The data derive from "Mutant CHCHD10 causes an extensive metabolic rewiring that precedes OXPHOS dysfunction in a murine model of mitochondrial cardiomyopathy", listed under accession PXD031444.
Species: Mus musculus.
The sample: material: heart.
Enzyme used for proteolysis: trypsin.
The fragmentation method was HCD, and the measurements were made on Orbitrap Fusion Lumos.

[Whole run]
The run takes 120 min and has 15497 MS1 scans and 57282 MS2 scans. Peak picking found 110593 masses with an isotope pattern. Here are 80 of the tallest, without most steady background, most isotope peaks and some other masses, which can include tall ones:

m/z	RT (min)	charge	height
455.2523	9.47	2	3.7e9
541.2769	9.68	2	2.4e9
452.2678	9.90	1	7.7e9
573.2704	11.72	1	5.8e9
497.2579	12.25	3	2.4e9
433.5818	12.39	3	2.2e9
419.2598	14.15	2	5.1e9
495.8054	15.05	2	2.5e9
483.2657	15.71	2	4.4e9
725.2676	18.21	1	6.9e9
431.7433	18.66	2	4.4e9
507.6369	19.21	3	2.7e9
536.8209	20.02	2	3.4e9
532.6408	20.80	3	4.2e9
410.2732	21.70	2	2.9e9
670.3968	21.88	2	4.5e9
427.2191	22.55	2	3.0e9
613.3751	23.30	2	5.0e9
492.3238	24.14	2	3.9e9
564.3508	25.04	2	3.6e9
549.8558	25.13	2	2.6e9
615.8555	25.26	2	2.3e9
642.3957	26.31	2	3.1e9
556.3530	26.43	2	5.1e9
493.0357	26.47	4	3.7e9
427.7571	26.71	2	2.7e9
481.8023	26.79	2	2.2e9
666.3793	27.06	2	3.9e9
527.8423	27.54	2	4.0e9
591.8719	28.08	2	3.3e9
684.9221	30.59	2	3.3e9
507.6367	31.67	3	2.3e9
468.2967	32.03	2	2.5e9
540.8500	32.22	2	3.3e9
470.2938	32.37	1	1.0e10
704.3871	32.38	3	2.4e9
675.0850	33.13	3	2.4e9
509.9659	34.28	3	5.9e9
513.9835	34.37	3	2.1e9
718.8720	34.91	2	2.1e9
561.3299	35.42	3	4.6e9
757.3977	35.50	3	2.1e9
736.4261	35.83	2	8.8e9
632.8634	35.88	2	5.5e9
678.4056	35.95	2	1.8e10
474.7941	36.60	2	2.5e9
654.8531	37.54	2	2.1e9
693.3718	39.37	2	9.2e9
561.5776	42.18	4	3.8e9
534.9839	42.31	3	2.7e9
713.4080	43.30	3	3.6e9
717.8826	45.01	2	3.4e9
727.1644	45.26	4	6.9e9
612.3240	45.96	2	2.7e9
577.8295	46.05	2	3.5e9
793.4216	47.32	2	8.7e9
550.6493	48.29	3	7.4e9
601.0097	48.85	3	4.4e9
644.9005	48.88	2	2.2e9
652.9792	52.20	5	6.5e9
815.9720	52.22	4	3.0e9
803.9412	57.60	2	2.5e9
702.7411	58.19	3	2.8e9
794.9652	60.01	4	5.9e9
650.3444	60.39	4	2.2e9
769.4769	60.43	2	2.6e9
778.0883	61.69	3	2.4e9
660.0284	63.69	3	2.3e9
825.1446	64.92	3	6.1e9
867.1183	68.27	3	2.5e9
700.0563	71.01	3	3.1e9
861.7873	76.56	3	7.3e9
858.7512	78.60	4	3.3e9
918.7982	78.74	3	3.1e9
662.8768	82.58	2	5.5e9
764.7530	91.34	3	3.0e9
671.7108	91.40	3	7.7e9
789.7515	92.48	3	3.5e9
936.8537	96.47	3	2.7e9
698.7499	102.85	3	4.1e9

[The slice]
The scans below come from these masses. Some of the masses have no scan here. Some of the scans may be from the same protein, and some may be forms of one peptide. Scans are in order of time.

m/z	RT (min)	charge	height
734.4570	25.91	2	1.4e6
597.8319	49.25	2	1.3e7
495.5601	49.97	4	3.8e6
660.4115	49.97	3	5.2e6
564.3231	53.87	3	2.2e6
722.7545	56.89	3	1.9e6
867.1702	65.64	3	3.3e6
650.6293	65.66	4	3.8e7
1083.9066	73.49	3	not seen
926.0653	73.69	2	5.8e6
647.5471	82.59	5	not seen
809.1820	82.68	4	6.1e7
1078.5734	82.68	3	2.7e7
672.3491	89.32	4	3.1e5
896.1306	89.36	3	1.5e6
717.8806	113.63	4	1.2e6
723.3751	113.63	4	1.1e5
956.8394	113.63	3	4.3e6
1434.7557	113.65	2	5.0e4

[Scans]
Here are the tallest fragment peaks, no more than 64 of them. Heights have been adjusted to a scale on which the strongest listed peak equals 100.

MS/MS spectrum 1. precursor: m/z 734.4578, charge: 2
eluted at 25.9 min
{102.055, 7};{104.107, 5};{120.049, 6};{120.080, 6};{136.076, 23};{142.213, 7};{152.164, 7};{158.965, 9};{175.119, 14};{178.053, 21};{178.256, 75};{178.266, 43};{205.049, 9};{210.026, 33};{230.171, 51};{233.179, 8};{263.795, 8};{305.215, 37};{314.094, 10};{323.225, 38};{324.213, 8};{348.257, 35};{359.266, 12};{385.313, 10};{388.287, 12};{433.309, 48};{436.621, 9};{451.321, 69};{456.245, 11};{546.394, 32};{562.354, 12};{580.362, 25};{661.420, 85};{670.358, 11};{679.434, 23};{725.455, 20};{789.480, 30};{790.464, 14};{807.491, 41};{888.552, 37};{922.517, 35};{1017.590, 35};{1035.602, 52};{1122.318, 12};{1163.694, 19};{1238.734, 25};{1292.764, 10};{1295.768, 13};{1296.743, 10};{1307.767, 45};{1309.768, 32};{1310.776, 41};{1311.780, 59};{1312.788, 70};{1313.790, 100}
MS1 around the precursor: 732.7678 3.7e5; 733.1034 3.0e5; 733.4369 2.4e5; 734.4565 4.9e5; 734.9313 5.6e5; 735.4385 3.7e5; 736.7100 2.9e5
Peak labels:
451.321 → y1 +K[+304.2071]
580.362 → y2 +E
679.434 → y3 +V
807.491 → y4 +Q
922.517 → y5 +D
1035.602 → y6 +L
433.309 → b1 +[+304.2071]-K
546.394 → b2 +L
661.420 → b3 +D
789.480 → b4 +Q
888.552 → b5 +V
1017.590 → b6 +E
562.354 → y2-H2O
790.464 → y4-NH3
725.455 → precursor-H2O^2+
456.245 → LDQV internal
102.055 → imm(E)
305.215 → cleaved tag
Peptide call: [+304.2071]-KLDQVEK[+304.2071]
How sure: probable
Next best: K[+304.2071]LDQVEK[+304.2071] [unlikely]

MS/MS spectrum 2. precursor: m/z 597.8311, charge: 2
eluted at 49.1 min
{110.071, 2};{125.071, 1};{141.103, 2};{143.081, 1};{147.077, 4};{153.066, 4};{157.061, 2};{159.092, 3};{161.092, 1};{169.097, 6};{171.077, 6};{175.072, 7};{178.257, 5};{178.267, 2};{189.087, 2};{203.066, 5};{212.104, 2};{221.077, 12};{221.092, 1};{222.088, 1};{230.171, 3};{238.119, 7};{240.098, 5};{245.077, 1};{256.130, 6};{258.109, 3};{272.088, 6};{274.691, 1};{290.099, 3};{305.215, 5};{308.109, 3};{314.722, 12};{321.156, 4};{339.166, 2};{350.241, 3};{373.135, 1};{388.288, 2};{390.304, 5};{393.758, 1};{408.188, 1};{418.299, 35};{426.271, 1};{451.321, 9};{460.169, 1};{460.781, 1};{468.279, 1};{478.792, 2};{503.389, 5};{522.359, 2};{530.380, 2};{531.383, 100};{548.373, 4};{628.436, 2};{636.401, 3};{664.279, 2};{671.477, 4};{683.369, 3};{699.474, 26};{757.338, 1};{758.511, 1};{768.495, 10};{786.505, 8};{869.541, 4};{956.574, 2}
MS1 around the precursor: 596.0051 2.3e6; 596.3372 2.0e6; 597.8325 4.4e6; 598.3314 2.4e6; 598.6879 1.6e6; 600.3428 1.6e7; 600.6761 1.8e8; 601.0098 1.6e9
Peak labels:
221.077 → y2 +SD
308.109 → y3 +S
664.279 → y7
418.299 → b1 +[+304.2071]-L
531.383 → b2 +I
628.436 → b3 +P
699.474 → b4 +A
786.505 → b5 +S
203.066 → y2-H2O
290.099 → y3-H2O
768.495 → b5-H2O
869.541 → b6-H2O
956.574 → b7-H2O
390.304 → a1
503.389 → a2
671.477 → a4
758.511 → a5
141.103 → PA-CO internal
147.077 → SS-CO internal
157.061 → SS-H2O internal
161.092 → ST-CO internal
169.097 → PA internal
171.077 → ST-H2O internal
175.072 → SS internal
189.087 → ST internal
238.119 → PAS-H2O internal
256.130 → PAS internal
305.215 → cleaved tag
Peptide call: [+304.2071]-LIPASTSSD
How sure: confident

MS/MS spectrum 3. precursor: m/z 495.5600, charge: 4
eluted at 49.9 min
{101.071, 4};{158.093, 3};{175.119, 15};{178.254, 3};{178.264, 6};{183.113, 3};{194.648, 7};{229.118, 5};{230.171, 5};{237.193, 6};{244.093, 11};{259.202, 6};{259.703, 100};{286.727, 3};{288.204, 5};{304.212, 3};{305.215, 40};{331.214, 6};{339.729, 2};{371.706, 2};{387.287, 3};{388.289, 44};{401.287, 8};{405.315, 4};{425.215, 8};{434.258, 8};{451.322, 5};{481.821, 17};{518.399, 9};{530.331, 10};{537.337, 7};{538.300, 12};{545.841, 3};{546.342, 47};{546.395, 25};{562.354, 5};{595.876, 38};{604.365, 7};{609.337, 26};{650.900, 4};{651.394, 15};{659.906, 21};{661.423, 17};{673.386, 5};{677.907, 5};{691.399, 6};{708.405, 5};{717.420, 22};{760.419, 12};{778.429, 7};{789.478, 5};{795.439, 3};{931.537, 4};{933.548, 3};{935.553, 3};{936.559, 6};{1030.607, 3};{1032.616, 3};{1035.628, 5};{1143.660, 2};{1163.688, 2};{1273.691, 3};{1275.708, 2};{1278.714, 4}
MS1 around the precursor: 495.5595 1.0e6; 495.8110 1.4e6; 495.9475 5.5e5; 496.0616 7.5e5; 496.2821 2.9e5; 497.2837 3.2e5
Against scan 1, this peptide measures about 511.31 Da heavier. Recurring here: that scan's b2, b3 and b4.
Peak labels:
175.119 → y1 +R
288.204 → y2 +L
401.287 → y3 +L
530.331 → y4 +E
481.821 → y5^2+ +K[+304.2071]
546.342 → y6^2+ +E
595.876 → y7^2+ +V
659.906 → y8^2+ +Q
717.420 → y9^2+ +D
546.395 → b2 +K[+304.2071]L
661.423 → b3 +D
331.214 → b3^2+
789.478 → b4 +Q
158.093 → y1-NH3
537.337 → y6-H2O^2+
650.900 → y8-H2O^2+
651.394 → y8-NH3^2+
405.315 → a1
518.399 → a2
229.118 → LD internal
244.093 → DQ internal
562.354 → EK[+304.2071] internal
673.386 → EK[+304.2071]E-H2O internal
691.399 → EK[+304.2071]E internal
101.071 → imm(Q)
305.215 → cleaved tag
Peptide call: K[+304.2071]LDQVEK[+304.2071]ELLR
How sure: confident

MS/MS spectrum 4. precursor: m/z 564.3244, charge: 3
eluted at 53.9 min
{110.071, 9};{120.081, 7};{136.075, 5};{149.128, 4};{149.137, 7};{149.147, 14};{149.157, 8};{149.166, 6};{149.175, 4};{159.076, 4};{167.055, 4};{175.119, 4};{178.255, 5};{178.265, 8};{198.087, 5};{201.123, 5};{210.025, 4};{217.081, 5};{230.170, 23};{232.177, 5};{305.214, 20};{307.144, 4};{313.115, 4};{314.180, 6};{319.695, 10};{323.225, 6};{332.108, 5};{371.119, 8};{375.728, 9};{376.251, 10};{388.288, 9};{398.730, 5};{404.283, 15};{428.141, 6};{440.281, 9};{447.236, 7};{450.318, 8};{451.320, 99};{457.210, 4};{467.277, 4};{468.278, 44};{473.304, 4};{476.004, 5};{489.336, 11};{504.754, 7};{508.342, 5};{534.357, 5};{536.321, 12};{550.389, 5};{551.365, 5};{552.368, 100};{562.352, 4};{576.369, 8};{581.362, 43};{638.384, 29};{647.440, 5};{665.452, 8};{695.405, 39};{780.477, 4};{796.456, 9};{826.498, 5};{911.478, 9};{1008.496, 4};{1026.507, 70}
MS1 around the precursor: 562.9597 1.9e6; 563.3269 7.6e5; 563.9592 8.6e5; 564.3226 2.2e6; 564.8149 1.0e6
Peak labels:
451.320 → y1 +K[+304.2071]
552.368 → y2 +T
665.452 → y3 +L
780.477 → y4 +D
468.278 → b1 +[+304.2071]-Y
581.362 → b2 +L
638.384 → b3 +G
695.405 → b4 +G
796.456 → b5 +T
911.478 → b6 +D
1026.507 → b7 +D
534.357 → y2-H2O
647.440 → y3-H2O
1008.496 → b7-H2O
440.281 → a1
159.076 → GT internal
217.081 → TD internal
332.108 → TDD internal
136.075 → imm(Y)
305.214 → cleaved tag
Peptide call: [+304.2071]-YLGGTDDLTK[+304.2071]
How sure: confident

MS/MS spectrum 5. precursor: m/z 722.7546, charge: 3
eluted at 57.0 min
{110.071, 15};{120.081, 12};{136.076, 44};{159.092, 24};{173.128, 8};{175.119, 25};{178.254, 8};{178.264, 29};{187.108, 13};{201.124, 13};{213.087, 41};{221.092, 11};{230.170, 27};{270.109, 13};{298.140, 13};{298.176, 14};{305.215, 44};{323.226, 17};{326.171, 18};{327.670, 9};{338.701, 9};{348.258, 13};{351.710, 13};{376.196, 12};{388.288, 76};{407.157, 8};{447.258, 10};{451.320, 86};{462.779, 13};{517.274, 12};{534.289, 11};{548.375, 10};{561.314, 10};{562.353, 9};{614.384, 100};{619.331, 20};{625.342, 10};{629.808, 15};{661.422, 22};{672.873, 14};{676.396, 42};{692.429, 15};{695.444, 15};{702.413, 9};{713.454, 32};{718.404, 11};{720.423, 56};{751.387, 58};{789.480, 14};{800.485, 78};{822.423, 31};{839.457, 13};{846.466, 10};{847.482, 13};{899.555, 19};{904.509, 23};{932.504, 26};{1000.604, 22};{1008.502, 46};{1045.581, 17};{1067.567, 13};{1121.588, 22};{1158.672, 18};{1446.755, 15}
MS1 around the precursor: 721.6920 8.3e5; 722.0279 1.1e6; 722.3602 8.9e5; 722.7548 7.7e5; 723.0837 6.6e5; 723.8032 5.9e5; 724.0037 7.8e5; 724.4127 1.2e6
Peak labels:
451.320 → y1 +K[+304.2071]
614.384 → y2 +Y
713.454 → y3 +V
800.485 → y4 +S
899.555 → y5 +V
1000.604 → y6 +T
221.092 → b2 +YG
407.157 → b4 +GE
839.457 → b5 +K[+304.2071]
1067.567 → b7 +ID
534.289 → b7^2+
695.444 → y3-H2O
625.342 → b9-H2O^2+
661.422 → K[+304.2071]ID internal
676.396 → GGEK[+304.2071] internal
136.076 → imm(Y)
305.215 → cleaved tag
Peptide call: YGGEK[+304.2071]IDVTVSVYK[+304.2071]
How sure: probable

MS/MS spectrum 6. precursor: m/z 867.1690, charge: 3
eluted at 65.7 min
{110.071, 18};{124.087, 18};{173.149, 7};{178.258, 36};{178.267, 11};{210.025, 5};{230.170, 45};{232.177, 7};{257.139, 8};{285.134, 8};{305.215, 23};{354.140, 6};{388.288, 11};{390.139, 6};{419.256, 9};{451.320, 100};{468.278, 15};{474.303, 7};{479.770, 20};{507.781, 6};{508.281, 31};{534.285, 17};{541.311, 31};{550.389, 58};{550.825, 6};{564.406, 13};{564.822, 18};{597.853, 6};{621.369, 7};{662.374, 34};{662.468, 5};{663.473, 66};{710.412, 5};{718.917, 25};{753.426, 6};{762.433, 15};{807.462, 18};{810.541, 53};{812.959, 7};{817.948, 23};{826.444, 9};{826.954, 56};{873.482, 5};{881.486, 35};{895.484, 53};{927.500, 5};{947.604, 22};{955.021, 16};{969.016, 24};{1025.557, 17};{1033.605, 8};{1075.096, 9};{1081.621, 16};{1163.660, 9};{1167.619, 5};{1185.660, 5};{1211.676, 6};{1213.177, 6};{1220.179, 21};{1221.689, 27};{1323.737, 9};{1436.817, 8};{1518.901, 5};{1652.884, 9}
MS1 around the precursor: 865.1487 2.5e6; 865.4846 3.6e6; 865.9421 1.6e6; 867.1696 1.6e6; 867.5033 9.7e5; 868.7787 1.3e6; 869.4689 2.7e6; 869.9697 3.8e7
Peak labels:
451.320 → y1 +K[+304.2071]
550.389 → y2 +V
663.473 → y3 +L
810.541 → y4 +F
947.604 → y5 +H
474.303 → y5^2+
1518.901 → y10
1033.605 → y12^2+ +K[+304.2071]D
419.256 → b1 +[+304.2071]-N
534.285 → b2 +D
1081.621 → b4 +K[+304.2071]D
541.311 → b4^2+
597.853 → b5^2+ +I
1323.737 → b6 +E
662.374 → b6^2+
1436.817 → b7 +L
718.917 → b7^2+
762.433 → b8^2+ +S
1652.884 → b9 +E
826.954 → b9^2+
895.484 → b10^2+ +H
969.016 → b11^2+ +F
1025.557 → b12^2+ +L
1075.096 → b13^2+ +V
753.426 → b8-H2O^2+
817.948 → b9-H2O^2+
257.139 → HF-CO internal
285.134 → HF internal
354.140 → SEH internal
110.071 → imm(H)
305.215 → cleaved tag
Peptide call: [+304.2071]-NDK[+304.2071]DIELSEHFLVK[+304.2071]
How sure: confident

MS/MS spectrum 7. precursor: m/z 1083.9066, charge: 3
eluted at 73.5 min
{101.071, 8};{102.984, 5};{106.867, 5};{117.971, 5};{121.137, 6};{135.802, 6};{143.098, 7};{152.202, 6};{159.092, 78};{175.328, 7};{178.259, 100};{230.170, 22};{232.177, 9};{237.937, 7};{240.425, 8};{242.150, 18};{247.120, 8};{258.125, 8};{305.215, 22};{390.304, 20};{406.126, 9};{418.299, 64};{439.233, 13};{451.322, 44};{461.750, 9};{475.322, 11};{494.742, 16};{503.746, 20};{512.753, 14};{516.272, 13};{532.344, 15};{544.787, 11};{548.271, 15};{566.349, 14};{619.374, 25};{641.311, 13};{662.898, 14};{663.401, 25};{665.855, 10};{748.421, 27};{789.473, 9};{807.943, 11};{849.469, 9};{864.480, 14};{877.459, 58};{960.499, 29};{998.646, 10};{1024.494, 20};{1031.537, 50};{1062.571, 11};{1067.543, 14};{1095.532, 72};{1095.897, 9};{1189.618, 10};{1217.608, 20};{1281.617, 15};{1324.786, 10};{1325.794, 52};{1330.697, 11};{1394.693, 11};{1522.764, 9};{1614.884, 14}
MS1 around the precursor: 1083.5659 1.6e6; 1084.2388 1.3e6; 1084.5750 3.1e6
Peak labels:
451.322 → y1 +K[+304.2071]
566.349 → y2 +D
998.646 → y3 +K[+304.2071]
1325.794 → y6 +PTE
663.401 → y6^2+
1614.884 → y8 +C[+57.0215]E
807.943 → y8^2+
864.480 → y9^2+ +I
418.299 → b1 +[+304.2071]-I
475.322 → b2 +G
532.344 → b3 +G
619.374 → b4 +S
748.421 → b5 +E
877.459 → b6 +E
1024.494 → b7 +M[+15.9949]
1095.532 → b8 +A
1281.617 → b9 +W
1394.693 → b10 +L
1522.764 → b11 +Q
960.499 → b7-CH4SO
1031.537 → b8-CH4SO
1217.608 → b9-CH4SO
1330.697 → b10-CH4SO
390.304 → a1
849.469 → a6
1067.543 → a8
1062.571 → precursor-CH4SO^3+
242.150 → LQ internal
258.125 → AW internal
406.126 → EEM[+15.9949] internal
101.071 → imm(Q)
159.092 → imm(W)
305.215 → cleaved tag
Peptide call: [+304.2071]-IGGSEEM[+15.9949]AWLQIC[+57.0215]EPTEK[+304.2071]DK[+304.2071]
How sure: confident

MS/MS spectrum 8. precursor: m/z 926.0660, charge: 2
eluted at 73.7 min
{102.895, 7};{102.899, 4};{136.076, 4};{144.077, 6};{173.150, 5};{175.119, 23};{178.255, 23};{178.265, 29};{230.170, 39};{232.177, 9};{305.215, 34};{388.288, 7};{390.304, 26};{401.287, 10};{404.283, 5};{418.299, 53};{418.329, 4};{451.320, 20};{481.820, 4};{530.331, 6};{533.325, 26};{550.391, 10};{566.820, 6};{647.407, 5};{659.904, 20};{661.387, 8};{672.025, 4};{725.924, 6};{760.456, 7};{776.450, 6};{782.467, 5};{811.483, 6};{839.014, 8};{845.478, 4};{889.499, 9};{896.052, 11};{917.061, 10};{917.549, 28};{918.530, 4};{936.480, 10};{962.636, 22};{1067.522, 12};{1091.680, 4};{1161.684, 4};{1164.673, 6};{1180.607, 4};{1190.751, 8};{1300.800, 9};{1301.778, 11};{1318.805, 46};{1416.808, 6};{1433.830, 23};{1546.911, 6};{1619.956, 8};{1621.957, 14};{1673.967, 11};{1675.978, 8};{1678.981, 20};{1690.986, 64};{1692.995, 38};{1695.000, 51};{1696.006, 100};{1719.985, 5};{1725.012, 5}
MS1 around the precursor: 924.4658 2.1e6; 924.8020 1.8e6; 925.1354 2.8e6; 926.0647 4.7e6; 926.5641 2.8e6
Compared with scan 3, the neutral mass is about 128.09 Da lighter. The peaks in common include that scan's y1, y3, y4, y5^2+ and y8^2+. Moved by the same mass: that scan's b2 to 418.299 (b1 here), b3 to 533.325 (b2 here), b4 to 661.387 (b3 here).
Peak labels:
175.119 → y1 +R
401.287 → y3 +LL
530.331 → y4 +E
962.636 → y5 +K[+304.2071]
481.820 → y5^2+
1091.680 → y6 +E
1190.751 → y7 +V
1318.805 → y8 +Q
659.904 → y8^2+
1433.830 → y9 +D
418.299 → b1 +[+304.2071]-L
533.325 → b2 +D
661.387 → b3 +Q
760.456 → b4 +V
889.499 → b5 +E
725.924 → b7^2+ +K[+304.2071]E
782.467 → b8^2+ +L
839.014 → b9^2+ +L
1300.800 → y8-H2O
1301.778 → y8-NH3
1416.808 → y9-NH3
1546.911 → b8-NH3
390.304 → a1
917.061 → precursor-H2O^2+
917.549 → precursor-NH3^2+
305.215 → cleaved tag
Peptide call: [+304.2071]-LDQVEK[+304.2071]ELLR
How sure: confident

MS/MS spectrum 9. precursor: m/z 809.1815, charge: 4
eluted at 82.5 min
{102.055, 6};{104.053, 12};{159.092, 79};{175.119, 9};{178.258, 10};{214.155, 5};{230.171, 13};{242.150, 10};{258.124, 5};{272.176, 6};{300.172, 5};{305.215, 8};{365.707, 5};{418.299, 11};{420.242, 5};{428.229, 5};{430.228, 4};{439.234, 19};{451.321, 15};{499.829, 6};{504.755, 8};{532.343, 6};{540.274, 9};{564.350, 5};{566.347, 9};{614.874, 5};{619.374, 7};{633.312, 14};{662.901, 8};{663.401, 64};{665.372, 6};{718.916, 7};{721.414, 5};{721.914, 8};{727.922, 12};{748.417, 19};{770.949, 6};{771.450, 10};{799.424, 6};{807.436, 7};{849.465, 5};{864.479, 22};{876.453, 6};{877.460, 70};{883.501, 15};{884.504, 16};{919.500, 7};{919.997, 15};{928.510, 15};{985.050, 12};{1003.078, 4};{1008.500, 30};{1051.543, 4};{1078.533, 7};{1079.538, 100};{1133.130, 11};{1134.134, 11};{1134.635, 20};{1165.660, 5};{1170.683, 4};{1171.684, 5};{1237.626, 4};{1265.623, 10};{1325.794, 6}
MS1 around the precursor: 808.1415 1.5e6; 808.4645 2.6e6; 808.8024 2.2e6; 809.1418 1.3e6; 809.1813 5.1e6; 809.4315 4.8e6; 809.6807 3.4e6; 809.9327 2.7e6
Against scan 7, this peptide measures about 16.00 Da lighter. Recurring here: that scan's b4, b5, b6, y1, y2, y6, y6^2+ and y9^2+. Moved by the same mass: that scan's b7 to 1008.500, b8 to 1079.538, b9 to 1265.623.
Peak labels:
451.321 → y1 +K[+304.2071]
566.347 → y2 +D
499.829 → y3^2+ +K[+304.2071]
564.350 → y4^2+ +E
614.874 → y5^2+ +T
1325.794 → y6 +P
663.401 → y6^2+
727.922 → y7^2+ +E
864.479 → y9^2+ +IC[+57.0215]
928.510 → y10^2+ +Q
985.050 → y11^2+ +L
418.299 → b1 +[+304.2071]-I
532.343 → b3 +GG
619.374 → b4 +S
748.417 → b5 +E
877.460 → b6 +E
1008.500 → b7 +M
1079.538 → b8 +A
1265.623 → b9 +W
718.916 → y7-H2O^2+
799.424 → y8-NH3^2+
919.500 → y10-H2O^2+
919.997 → y10-NH3^2+
849.465 → a6
1051.543 → a8
1237.626 → a9
214.155 → LQ-CO internal
242.150 → LQ internal
258.124 → AW internal
272.176 → WL-CO internal
300.172 → WL internal
428.229 → WLQ internal
102.055 → imm(E)
104.053 → imm(M)
159.092 → imm(W)
305.215 → cleaved tag
Peptide call: [+304.2071]-IGGSEEMAWLQIC[+57.0215]EPTEK[+304.2071]DK[+304.2071]
How sure: confident

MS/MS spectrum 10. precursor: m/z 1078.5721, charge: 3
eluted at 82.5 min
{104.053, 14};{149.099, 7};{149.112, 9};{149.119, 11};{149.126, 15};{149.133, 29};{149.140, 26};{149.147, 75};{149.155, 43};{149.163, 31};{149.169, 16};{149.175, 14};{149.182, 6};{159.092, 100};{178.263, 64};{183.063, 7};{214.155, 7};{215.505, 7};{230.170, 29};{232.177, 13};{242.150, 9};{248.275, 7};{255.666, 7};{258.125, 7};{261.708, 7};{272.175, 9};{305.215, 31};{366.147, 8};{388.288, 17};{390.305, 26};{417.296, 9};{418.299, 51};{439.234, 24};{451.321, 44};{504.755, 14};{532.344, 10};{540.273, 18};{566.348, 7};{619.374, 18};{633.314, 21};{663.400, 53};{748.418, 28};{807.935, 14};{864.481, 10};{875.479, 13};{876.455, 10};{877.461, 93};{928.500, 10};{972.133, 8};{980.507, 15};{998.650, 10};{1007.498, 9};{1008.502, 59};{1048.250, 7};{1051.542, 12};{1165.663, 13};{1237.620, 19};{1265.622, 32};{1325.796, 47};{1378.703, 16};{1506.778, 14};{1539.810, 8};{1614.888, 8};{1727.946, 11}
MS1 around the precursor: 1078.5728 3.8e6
Same neutral mass as scan 9, in a different charge state and at about the same time. Recurring here: scan 9's b7, b9, y1, y2, y6, y6^2+, y9^2+ and y10^2+.
Peak labels:
451.321 → y1 +K[+304.2071]
566.348 → y2 +D
998.650 → y3 +K[+304.2071]
1325.796 → y6 +PTE
663.400 → y6^2+
807.935 → y8^2+ +C[+57.0215]E
1727.946 → y9 +I
864.481 → y9^2+
928.500 → y10^2+ +Q
418.299 → b1 +[+304.2071]-I
532.344 → b3 +GG
619.374 → b4 +S
748.418 → b5 +E
877.461 → b6 +E
1008.502 → b7 +M
1265.622 → b9 +AW
1378.703 → b10 +L
1506.778 → b11 +Q
390.305 → a1
980.507 → a7
1237.620 → a9
214.155 → LQ-CO internal
242.150 → LQ internal
258.125 → AW internal
875.479 → PTEK[+304.2071]D internal
104.053 → imm(M)
159.092 → imm(W)
305.215 → cleaved tag
Peptide call: [+304.2071]-IGGSEEMAWLQIC[+57.0215]EPTEK[+304.2071]DK[+304.2071]
How sure: confident

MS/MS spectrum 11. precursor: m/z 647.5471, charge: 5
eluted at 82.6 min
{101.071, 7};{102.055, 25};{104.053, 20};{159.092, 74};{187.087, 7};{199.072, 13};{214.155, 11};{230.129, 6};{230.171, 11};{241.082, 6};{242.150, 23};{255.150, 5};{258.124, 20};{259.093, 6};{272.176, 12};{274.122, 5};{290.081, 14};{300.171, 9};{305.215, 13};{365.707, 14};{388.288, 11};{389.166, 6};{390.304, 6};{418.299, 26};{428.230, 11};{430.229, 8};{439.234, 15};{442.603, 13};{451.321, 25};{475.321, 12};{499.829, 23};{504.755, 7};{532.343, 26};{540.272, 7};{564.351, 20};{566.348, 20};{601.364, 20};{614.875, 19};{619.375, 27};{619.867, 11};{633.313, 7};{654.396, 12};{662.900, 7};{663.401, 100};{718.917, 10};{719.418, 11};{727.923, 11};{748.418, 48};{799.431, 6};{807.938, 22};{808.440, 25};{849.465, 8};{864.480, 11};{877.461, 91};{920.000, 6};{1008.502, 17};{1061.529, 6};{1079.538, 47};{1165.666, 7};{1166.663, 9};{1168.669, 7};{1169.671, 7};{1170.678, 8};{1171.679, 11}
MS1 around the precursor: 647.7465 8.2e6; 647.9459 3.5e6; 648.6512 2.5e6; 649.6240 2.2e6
Same neutral mass as scan 9, at another charge and at about the same time. The peaks in common include scan 9's y1, y2, y3^2+, y4^2+, y5^2+, y6^2+, y7^2+ and y9^2+.
Peak labels:
451.321 → y1 +K[+304.2071]
566.348 → y2 +D
499.829 → y3^2+ +K[+304.2071]
564.351 → y4^2+ +E
614.875 → y5^2+ +T
663.401 → y6^2+ +P
442.603 → y6^3+
727.923 → y7^2+ +E
807.938 → y8^2+ +C[+57.0215]
864.480 → y9^2+ +I
418.299 → b1 +[+304.2071]-I
475.321 → b2 +G
532.343 → b3 +G
619.375 → b4 +S
748.418 → b5 +E
877.461 → b6 +E
1008.502 → b7 +M
1079.538 → b8 +A
654.396 → y6-H2O^2+
718.917 → y7-H2O^2+
799.431 → y8-NH3^2+
920.000 → y10-NH3^2+
601.364 → b4-H2O
1061.529 → b8-H2O
390.304 → a1
849.465 → a6
214.155 → LQ-CO internal
230.129 → AW-CO internal
241.082 → EE-H2O internal
242.150 → LQ internal
258.124 → AW internal
259.093 → EE internal
272.176 → WL-CO internal
274.122 → IC[+57.0215] internal
290.081 → C[+57.0215]E internal
300.171 → WL internal
389.166 → MAW internal
428.230 → WLQ internal
101.071 → imm(Q)
102.055 → imm(E)
104.053 → imm(M)
159.092 → imm(W)
305.215 → cleaved tag
719.418 → y7-H2O^2+ M+1
808.440 → y8^2+ M+1
Peptide call: [+304.2071]-IGGSEEMAWLQIC[+57.0215]EPTEK[+304.2071]DK[+304.2071]
How sure: confident

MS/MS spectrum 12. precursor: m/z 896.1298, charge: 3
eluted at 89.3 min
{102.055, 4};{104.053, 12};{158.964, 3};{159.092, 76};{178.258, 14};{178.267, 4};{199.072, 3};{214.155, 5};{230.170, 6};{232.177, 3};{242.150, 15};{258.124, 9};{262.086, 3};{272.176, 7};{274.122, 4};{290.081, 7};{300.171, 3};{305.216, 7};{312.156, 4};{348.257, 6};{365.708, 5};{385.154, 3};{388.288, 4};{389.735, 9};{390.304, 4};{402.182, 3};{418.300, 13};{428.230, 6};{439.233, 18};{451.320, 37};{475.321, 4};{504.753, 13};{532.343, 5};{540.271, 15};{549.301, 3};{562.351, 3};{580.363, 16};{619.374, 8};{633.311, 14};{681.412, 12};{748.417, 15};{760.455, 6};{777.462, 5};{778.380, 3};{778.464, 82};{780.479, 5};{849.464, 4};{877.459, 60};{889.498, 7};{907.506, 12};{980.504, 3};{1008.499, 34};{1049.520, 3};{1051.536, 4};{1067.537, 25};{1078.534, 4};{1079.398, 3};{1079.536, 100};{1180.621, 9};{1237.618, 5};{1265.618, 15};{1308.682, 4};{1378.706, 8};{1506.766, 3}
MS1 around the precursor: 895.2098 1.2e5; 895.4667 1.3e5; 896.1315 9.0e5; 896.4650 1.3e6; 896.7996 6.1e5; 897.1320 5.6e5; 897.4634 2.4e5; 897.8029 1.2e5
Against scan 10, the neutral mass is about 547.33 Da lighter. Shared peaks include scan 10's b4, b5, b6, b7, b9, b10, b11 and y1. Shifted by that mass, divided by the ion's charge: that scan's y6 to 778.464 (y4 here), y6^2+ to 389.735 (y4^2+ here), y9 to 1180.621 (y7 here).
Peak labels:
451.320 → y1 +K[+304.2071]
580.363 → y2 +E
681.412 → y3 +T
778.464 → y4 +P
389.735 → y4^2+
907.506 → y5 +E
1067.537 → y6 +C[+57.0215]
1180.621 → y7 +I
1308.682 → y8 +Q
418.300 → b1 +[+304.2071]-I
475.321 → b2 +G
532.343 → b3 +G
619.374 → b4 +S
748.417 → b5 +E
877.459 → b6 +E
1008.499 → b7 +M
1079.536 → b8 +A
1265.618 → b9 +W
1378.706 → b10 +L
1506.766 → b11 +Q
562.351 → y2-H2O
760.455 → y4-H2O
889.498 → y5-H2O
1049.520 → y6-H2O
390.304 → a1
849.464 → a6
980.504 → a7
1051.536 → a8
1237.618 → a9
214.155 → LQ-CO internal
242.150 → LQ internal
258.124 → AW internal
262.086 → C[+57.0215]E-CO internal
272.176 → WL-CO internal
274.122 → IC[+57.0215] internal
290.081 → C[+57.0215]E internal
300.171 → WL internal
402.182 → QIC[+57.0215] internal
428.230 → WLQ internal
102.055 → imm(E)
104.053 → imm(M)
159.092 → imm(W)
305.216 → cleaved tag
Peptide call: [+304.2071]-IGGSEEMAWLQIC[+57.0215]EPTEK[+304.2071]
How sure: confident

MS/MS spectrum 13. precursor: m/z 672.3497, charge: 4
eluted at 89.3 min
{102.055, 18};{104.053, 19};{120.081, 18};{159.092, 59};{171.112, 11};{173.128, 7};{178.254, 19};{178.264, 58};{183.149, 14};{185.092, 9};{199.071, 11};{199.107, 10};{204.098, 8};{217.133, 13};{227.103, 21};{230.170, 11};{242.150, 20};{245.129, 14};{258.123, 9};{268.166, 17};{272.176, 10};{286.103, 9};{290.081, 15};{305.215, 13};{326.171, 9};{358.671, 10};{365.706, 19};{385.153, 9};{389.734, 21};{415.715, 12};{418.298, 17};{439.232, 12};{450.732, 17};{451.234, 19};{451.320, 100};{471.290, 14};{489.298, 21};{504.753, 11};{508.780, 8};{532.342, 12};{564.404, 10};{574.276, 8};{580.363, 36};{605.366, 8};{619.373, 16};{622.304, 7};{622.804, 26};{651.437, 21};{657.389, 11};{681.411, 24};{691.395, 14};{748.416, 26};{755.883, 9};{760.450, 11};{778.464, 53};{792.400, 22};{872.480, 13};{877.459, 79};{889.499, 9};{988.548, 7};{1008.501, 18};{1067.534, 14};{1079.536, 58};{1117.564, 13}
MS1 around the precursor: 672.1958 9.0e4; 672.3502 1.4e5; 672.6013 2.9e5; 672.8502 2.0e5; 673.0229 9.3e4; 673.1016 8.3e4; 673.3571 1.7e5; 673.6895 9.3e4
The same neutral mass as scan 12, in a different charge state and at about the same time. Recurring here: scan 12's b7, b8, y1, y2, y3, y4, y4^2+ and y6.
Peak labels:
451.320 → y1 +K[+304.2071]
580.363 → y2 +E
681.411 → y3 +T
778.464 → y4 +P
389.734 → y4^2+
1067.534 → y6 +C[+57.0215]E
418.298 → b1 +[+304.2071]-I
532.342 → b3 +GG
619.373 → b4 +S
748.416 → b5 +E
877.459 → b6 +E
1008.501 → b7 +M
1079.536 → b8 +A
760.450 → y4-H2O
889.499 → y5-H2O
171.112 → PT-CO internal
199.107 → PT internal
227.103 → EP internal
242.150 → LQ internal
258.123 → AW internal
290.081 → C[+57.0215]E internal
102.055 → imm(E)
104.053 → imm(M)
159.092 → imm(W)
305.215 → cleaved tag
Peptide call: [+304.2071]-IGGSEEMAWLQIC[+57.0215]EPTEK[+304.2071]
How sure: confident

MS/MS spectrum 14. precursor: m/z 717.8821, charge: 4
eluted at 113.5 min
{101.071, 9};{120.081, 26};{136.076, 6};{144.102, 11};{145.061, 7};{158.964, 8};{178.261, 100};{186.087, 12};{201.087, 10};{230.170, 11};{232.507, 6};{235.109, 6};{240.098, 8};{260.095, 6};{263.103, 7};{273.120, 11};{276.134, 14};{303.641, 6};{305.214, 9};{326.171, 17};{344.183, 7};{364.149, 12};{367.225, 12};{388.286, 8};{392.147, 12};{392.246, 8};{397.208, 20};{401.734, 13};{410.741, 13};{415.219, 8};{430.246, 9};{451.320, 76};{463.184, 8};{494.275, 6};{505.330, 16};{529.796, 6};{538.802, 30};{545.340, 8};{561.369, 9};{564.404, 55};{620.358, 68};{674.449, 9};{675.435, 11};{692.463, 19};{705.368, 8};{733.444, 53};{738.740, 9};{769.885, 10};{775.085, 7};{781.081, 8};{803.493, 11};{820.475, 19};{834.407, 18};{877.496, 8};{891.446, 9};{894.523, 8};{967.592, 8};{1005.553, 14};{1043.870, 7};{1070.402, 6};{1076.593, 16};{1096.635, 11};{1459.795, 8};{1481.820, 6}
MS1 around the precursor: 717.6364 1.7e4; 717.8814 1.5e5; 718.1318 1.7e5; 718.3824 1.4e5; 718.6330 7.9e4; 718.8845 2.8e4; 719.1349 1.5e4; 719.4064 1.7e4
Peak labels:
451.320 → y1 +K[+304.2071]
564.404 → y2 +L
692.463 → y3 +Q
967.592 → y5 +FQ
1096.635 → y6 +E
392.246 → b1 +[+304.2071]-S
505.330 → b2 +L
620.358 → b3 +D
733.444 → b4 +L
820.475 → b5 +S
877.496 → b6 +G
1005.553 → b7 +Q
1076.593 → b8 +A
674.449 → y3-H2O
675.435 → y3-NH3
803.493 → y4-NH3
145.061 → SG internal
186.087 → GQ internal
201.087 → EA internal
235.109 → AY internal
263.103 → FD internal
273.120 → SGQ internal
276.134 → FQ internal
364.149 → EAY internal
392.147 → FDE internal
463.184 → AFDE internal
101.071 → imm(Q)
120.081 → imm(F)
136.076 → imm(Y)
305.214 → cleaved tag
Peptide call: [+304.2071]-SLDLSGQAFDEAYAEFQQLK[+304.2071]
How sure: confident

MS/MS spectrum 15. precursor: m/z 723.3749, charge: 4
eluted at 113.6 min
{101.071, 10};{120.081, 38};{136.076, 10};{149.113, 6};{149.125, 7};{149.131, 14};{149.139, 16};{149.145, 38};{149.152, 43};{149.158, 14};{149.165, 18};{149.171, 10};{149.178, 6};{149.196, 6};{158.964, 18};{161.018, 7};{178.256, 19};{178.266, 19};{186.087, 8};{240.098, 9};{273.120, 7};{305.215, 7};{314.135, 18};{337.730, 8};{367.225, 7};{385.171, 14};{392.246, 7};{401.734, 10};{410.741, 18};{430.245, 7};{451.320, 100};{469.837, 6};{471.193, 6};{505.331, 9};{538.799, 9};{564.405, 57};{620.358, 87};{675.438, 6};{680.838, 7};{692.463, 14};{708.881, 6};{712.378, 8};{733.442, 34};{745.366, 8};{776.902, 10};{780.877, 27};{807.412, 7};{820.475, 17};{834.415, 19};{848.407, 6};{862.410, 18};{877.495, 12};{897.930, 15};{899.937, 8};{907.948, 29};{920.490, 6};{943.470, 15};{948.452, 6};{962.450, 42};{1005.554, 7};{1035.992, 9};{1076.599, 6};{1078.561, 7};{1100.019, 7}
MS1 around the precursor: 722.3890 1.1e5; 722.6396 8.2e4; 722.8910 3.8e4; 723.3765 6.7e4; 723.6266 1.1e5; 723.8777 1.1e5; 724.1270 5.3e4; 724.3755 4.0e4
Peak labels: none made
Peptide call: unknown

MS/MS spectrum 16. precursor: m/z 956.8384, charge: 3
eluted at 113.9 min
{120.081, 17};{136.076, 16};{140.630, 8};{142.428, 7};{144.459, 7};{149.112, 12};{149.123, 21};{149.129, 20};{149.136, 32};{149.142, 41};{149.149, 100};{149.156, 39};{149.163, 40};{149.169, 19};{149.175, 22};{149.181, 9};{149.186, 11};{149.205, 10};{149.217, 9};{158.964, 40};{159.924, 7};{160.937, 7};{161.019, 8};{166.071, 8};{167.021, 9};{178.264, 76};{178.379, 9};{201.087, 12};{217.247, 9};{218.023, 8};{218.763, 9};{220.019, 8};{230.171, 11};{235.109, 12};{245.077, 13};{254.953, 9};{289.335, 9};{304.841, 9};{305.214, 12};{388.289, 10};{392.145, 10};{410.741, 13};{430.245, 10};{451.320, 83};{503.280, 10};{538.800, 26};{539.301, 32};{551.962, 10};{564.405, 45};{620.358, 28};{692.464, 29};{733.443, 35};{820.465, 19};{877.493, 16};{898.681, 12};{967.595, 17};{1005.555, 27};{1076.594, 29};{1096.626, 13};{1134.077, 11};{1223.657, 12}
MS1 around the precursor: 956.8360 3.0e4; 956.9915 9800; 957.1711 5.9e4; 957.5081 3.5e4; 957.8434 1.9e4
Same neutral mass as scan 14, at another charge and at about the same time. The peaks in common include that scan's b6, b7, b8, y1, y2, y3, y5 and y6.
Peak labels:
451.320 → y1 +K[+304.2071]
564.405 → y2 +L
692.464 → y3 +Q
967.595 → y5 +FQ
1096.626 → y6 +E
620.358 → b3 +[+304.2071]-SLD
733.443 → b4 +L
877.493 → b6 +SG
1005.555 → b7 +Q
1076.594 → b8 +A
1223.657 → b9 +F
392.145 → FDE internal
120.081 → imm(F)
136.076 → imm(Y)
305.214 → cleaved tag
Peptide call: [+304.2071]-SLDLSGQAFDEAYAEFQQLK[+304.2071]
How sure: confident

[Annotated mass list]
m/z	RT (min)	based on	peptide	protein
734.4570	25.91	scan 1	[+304.2071]-KLDQVEK[+304.2071] (site uncertain)	Atp5po
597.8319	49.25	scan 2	[+304.2071]-LIPASTSSD	Myom2
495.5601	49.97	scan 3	K[+304.2071]LDQVEK[+304.2071]ELLR	Atp5po
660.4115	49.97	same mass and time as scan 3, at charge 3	K[+304.2071]LDQVEK[+304.2071]ELLR	Atp5po
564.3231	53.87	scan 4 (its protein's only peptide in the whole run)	[+304.2071]-YLGGTDDLTK[+304.2071]	Ces1d (rests on one peptide)
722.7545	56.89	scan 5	YGGEK[+304.2071]IDVTVSVYK[+304.2071]	Myom2
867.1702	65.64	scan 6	[+304.2071]-NDK[+304.2071]DIELSEHFLVK[+304.2071]	Myom2
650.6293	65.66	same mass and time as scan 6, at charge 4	[+304.2071]-NDK[+304.2071]DIELSEHFLVK[+304.2071]	Myom2
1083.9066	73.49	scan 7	[+304.2071]-IGGSEEM[+15.9949]AWLQIC[+57.0215]EPTEK[+304.2071]DK[+304.2071]	Myom2
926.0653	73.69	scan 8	[+304.2071]-LDQVEK[+304.2071]ELLR	Atp5po
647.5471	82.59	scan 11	[+304.2071]-IGGSEEMAWLQIC[+57.0215]EPTEK[+304.2071]DK[+304.2071]	Myom2
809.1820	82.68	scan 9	[+304.2071]-IGGSEEMAWLQIC[+57.0215]EPTEK[+304.2071]DK[+304.2071]	Myom2
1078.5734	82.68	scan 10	[+304.2071]-IGGSEEMAWLQIC[+57.0215]EPTEK[+304.2071]DK[+304.2071]	Myom2
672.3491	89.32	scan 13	[+304.2071]-IGGSEEMAWLQIC[+57.0215]EPTEK[+304.2071]	Myom2
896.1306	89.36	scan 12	[+304.2071]-IGGSEEMAWLQIC[+57.0215]EPTEK[+304.2071]	Myom2
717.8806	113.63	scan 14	[+304.2071]-SLDLSGQAFDEAYAEFQQLK[+304.2071]	Myom2
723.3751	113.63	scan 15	unassigned	-
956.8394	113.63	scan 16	[+304.2071]-SLDLSGQAFDEAYAEFQQLK[+304.2071]	Myom2
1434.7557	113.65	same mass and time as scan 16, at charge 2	[+304.2071]-SLDLSGQAFDEAYAEFQQLK[+304.2071]	Myom2

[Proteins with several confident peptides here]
- Scans 1, 3 and 8: 3 peptides of ATP synthase peripheral stalk subunit OSCP, mitochondrial (Atp5po, Q9DB20). These scans cover residues 54-64 of its 213 residues.
- Scans 2, 5, 6, 7, 9, 10, 11, 12, 13, 14 and 16: 6 peptides of Myomesin 2 (Myom2, Q14BI5). These scans cover residues 1279-1298, 1315-1334, 1381-1394, 1424-1437 and 1455-1463 of its 1463 residues.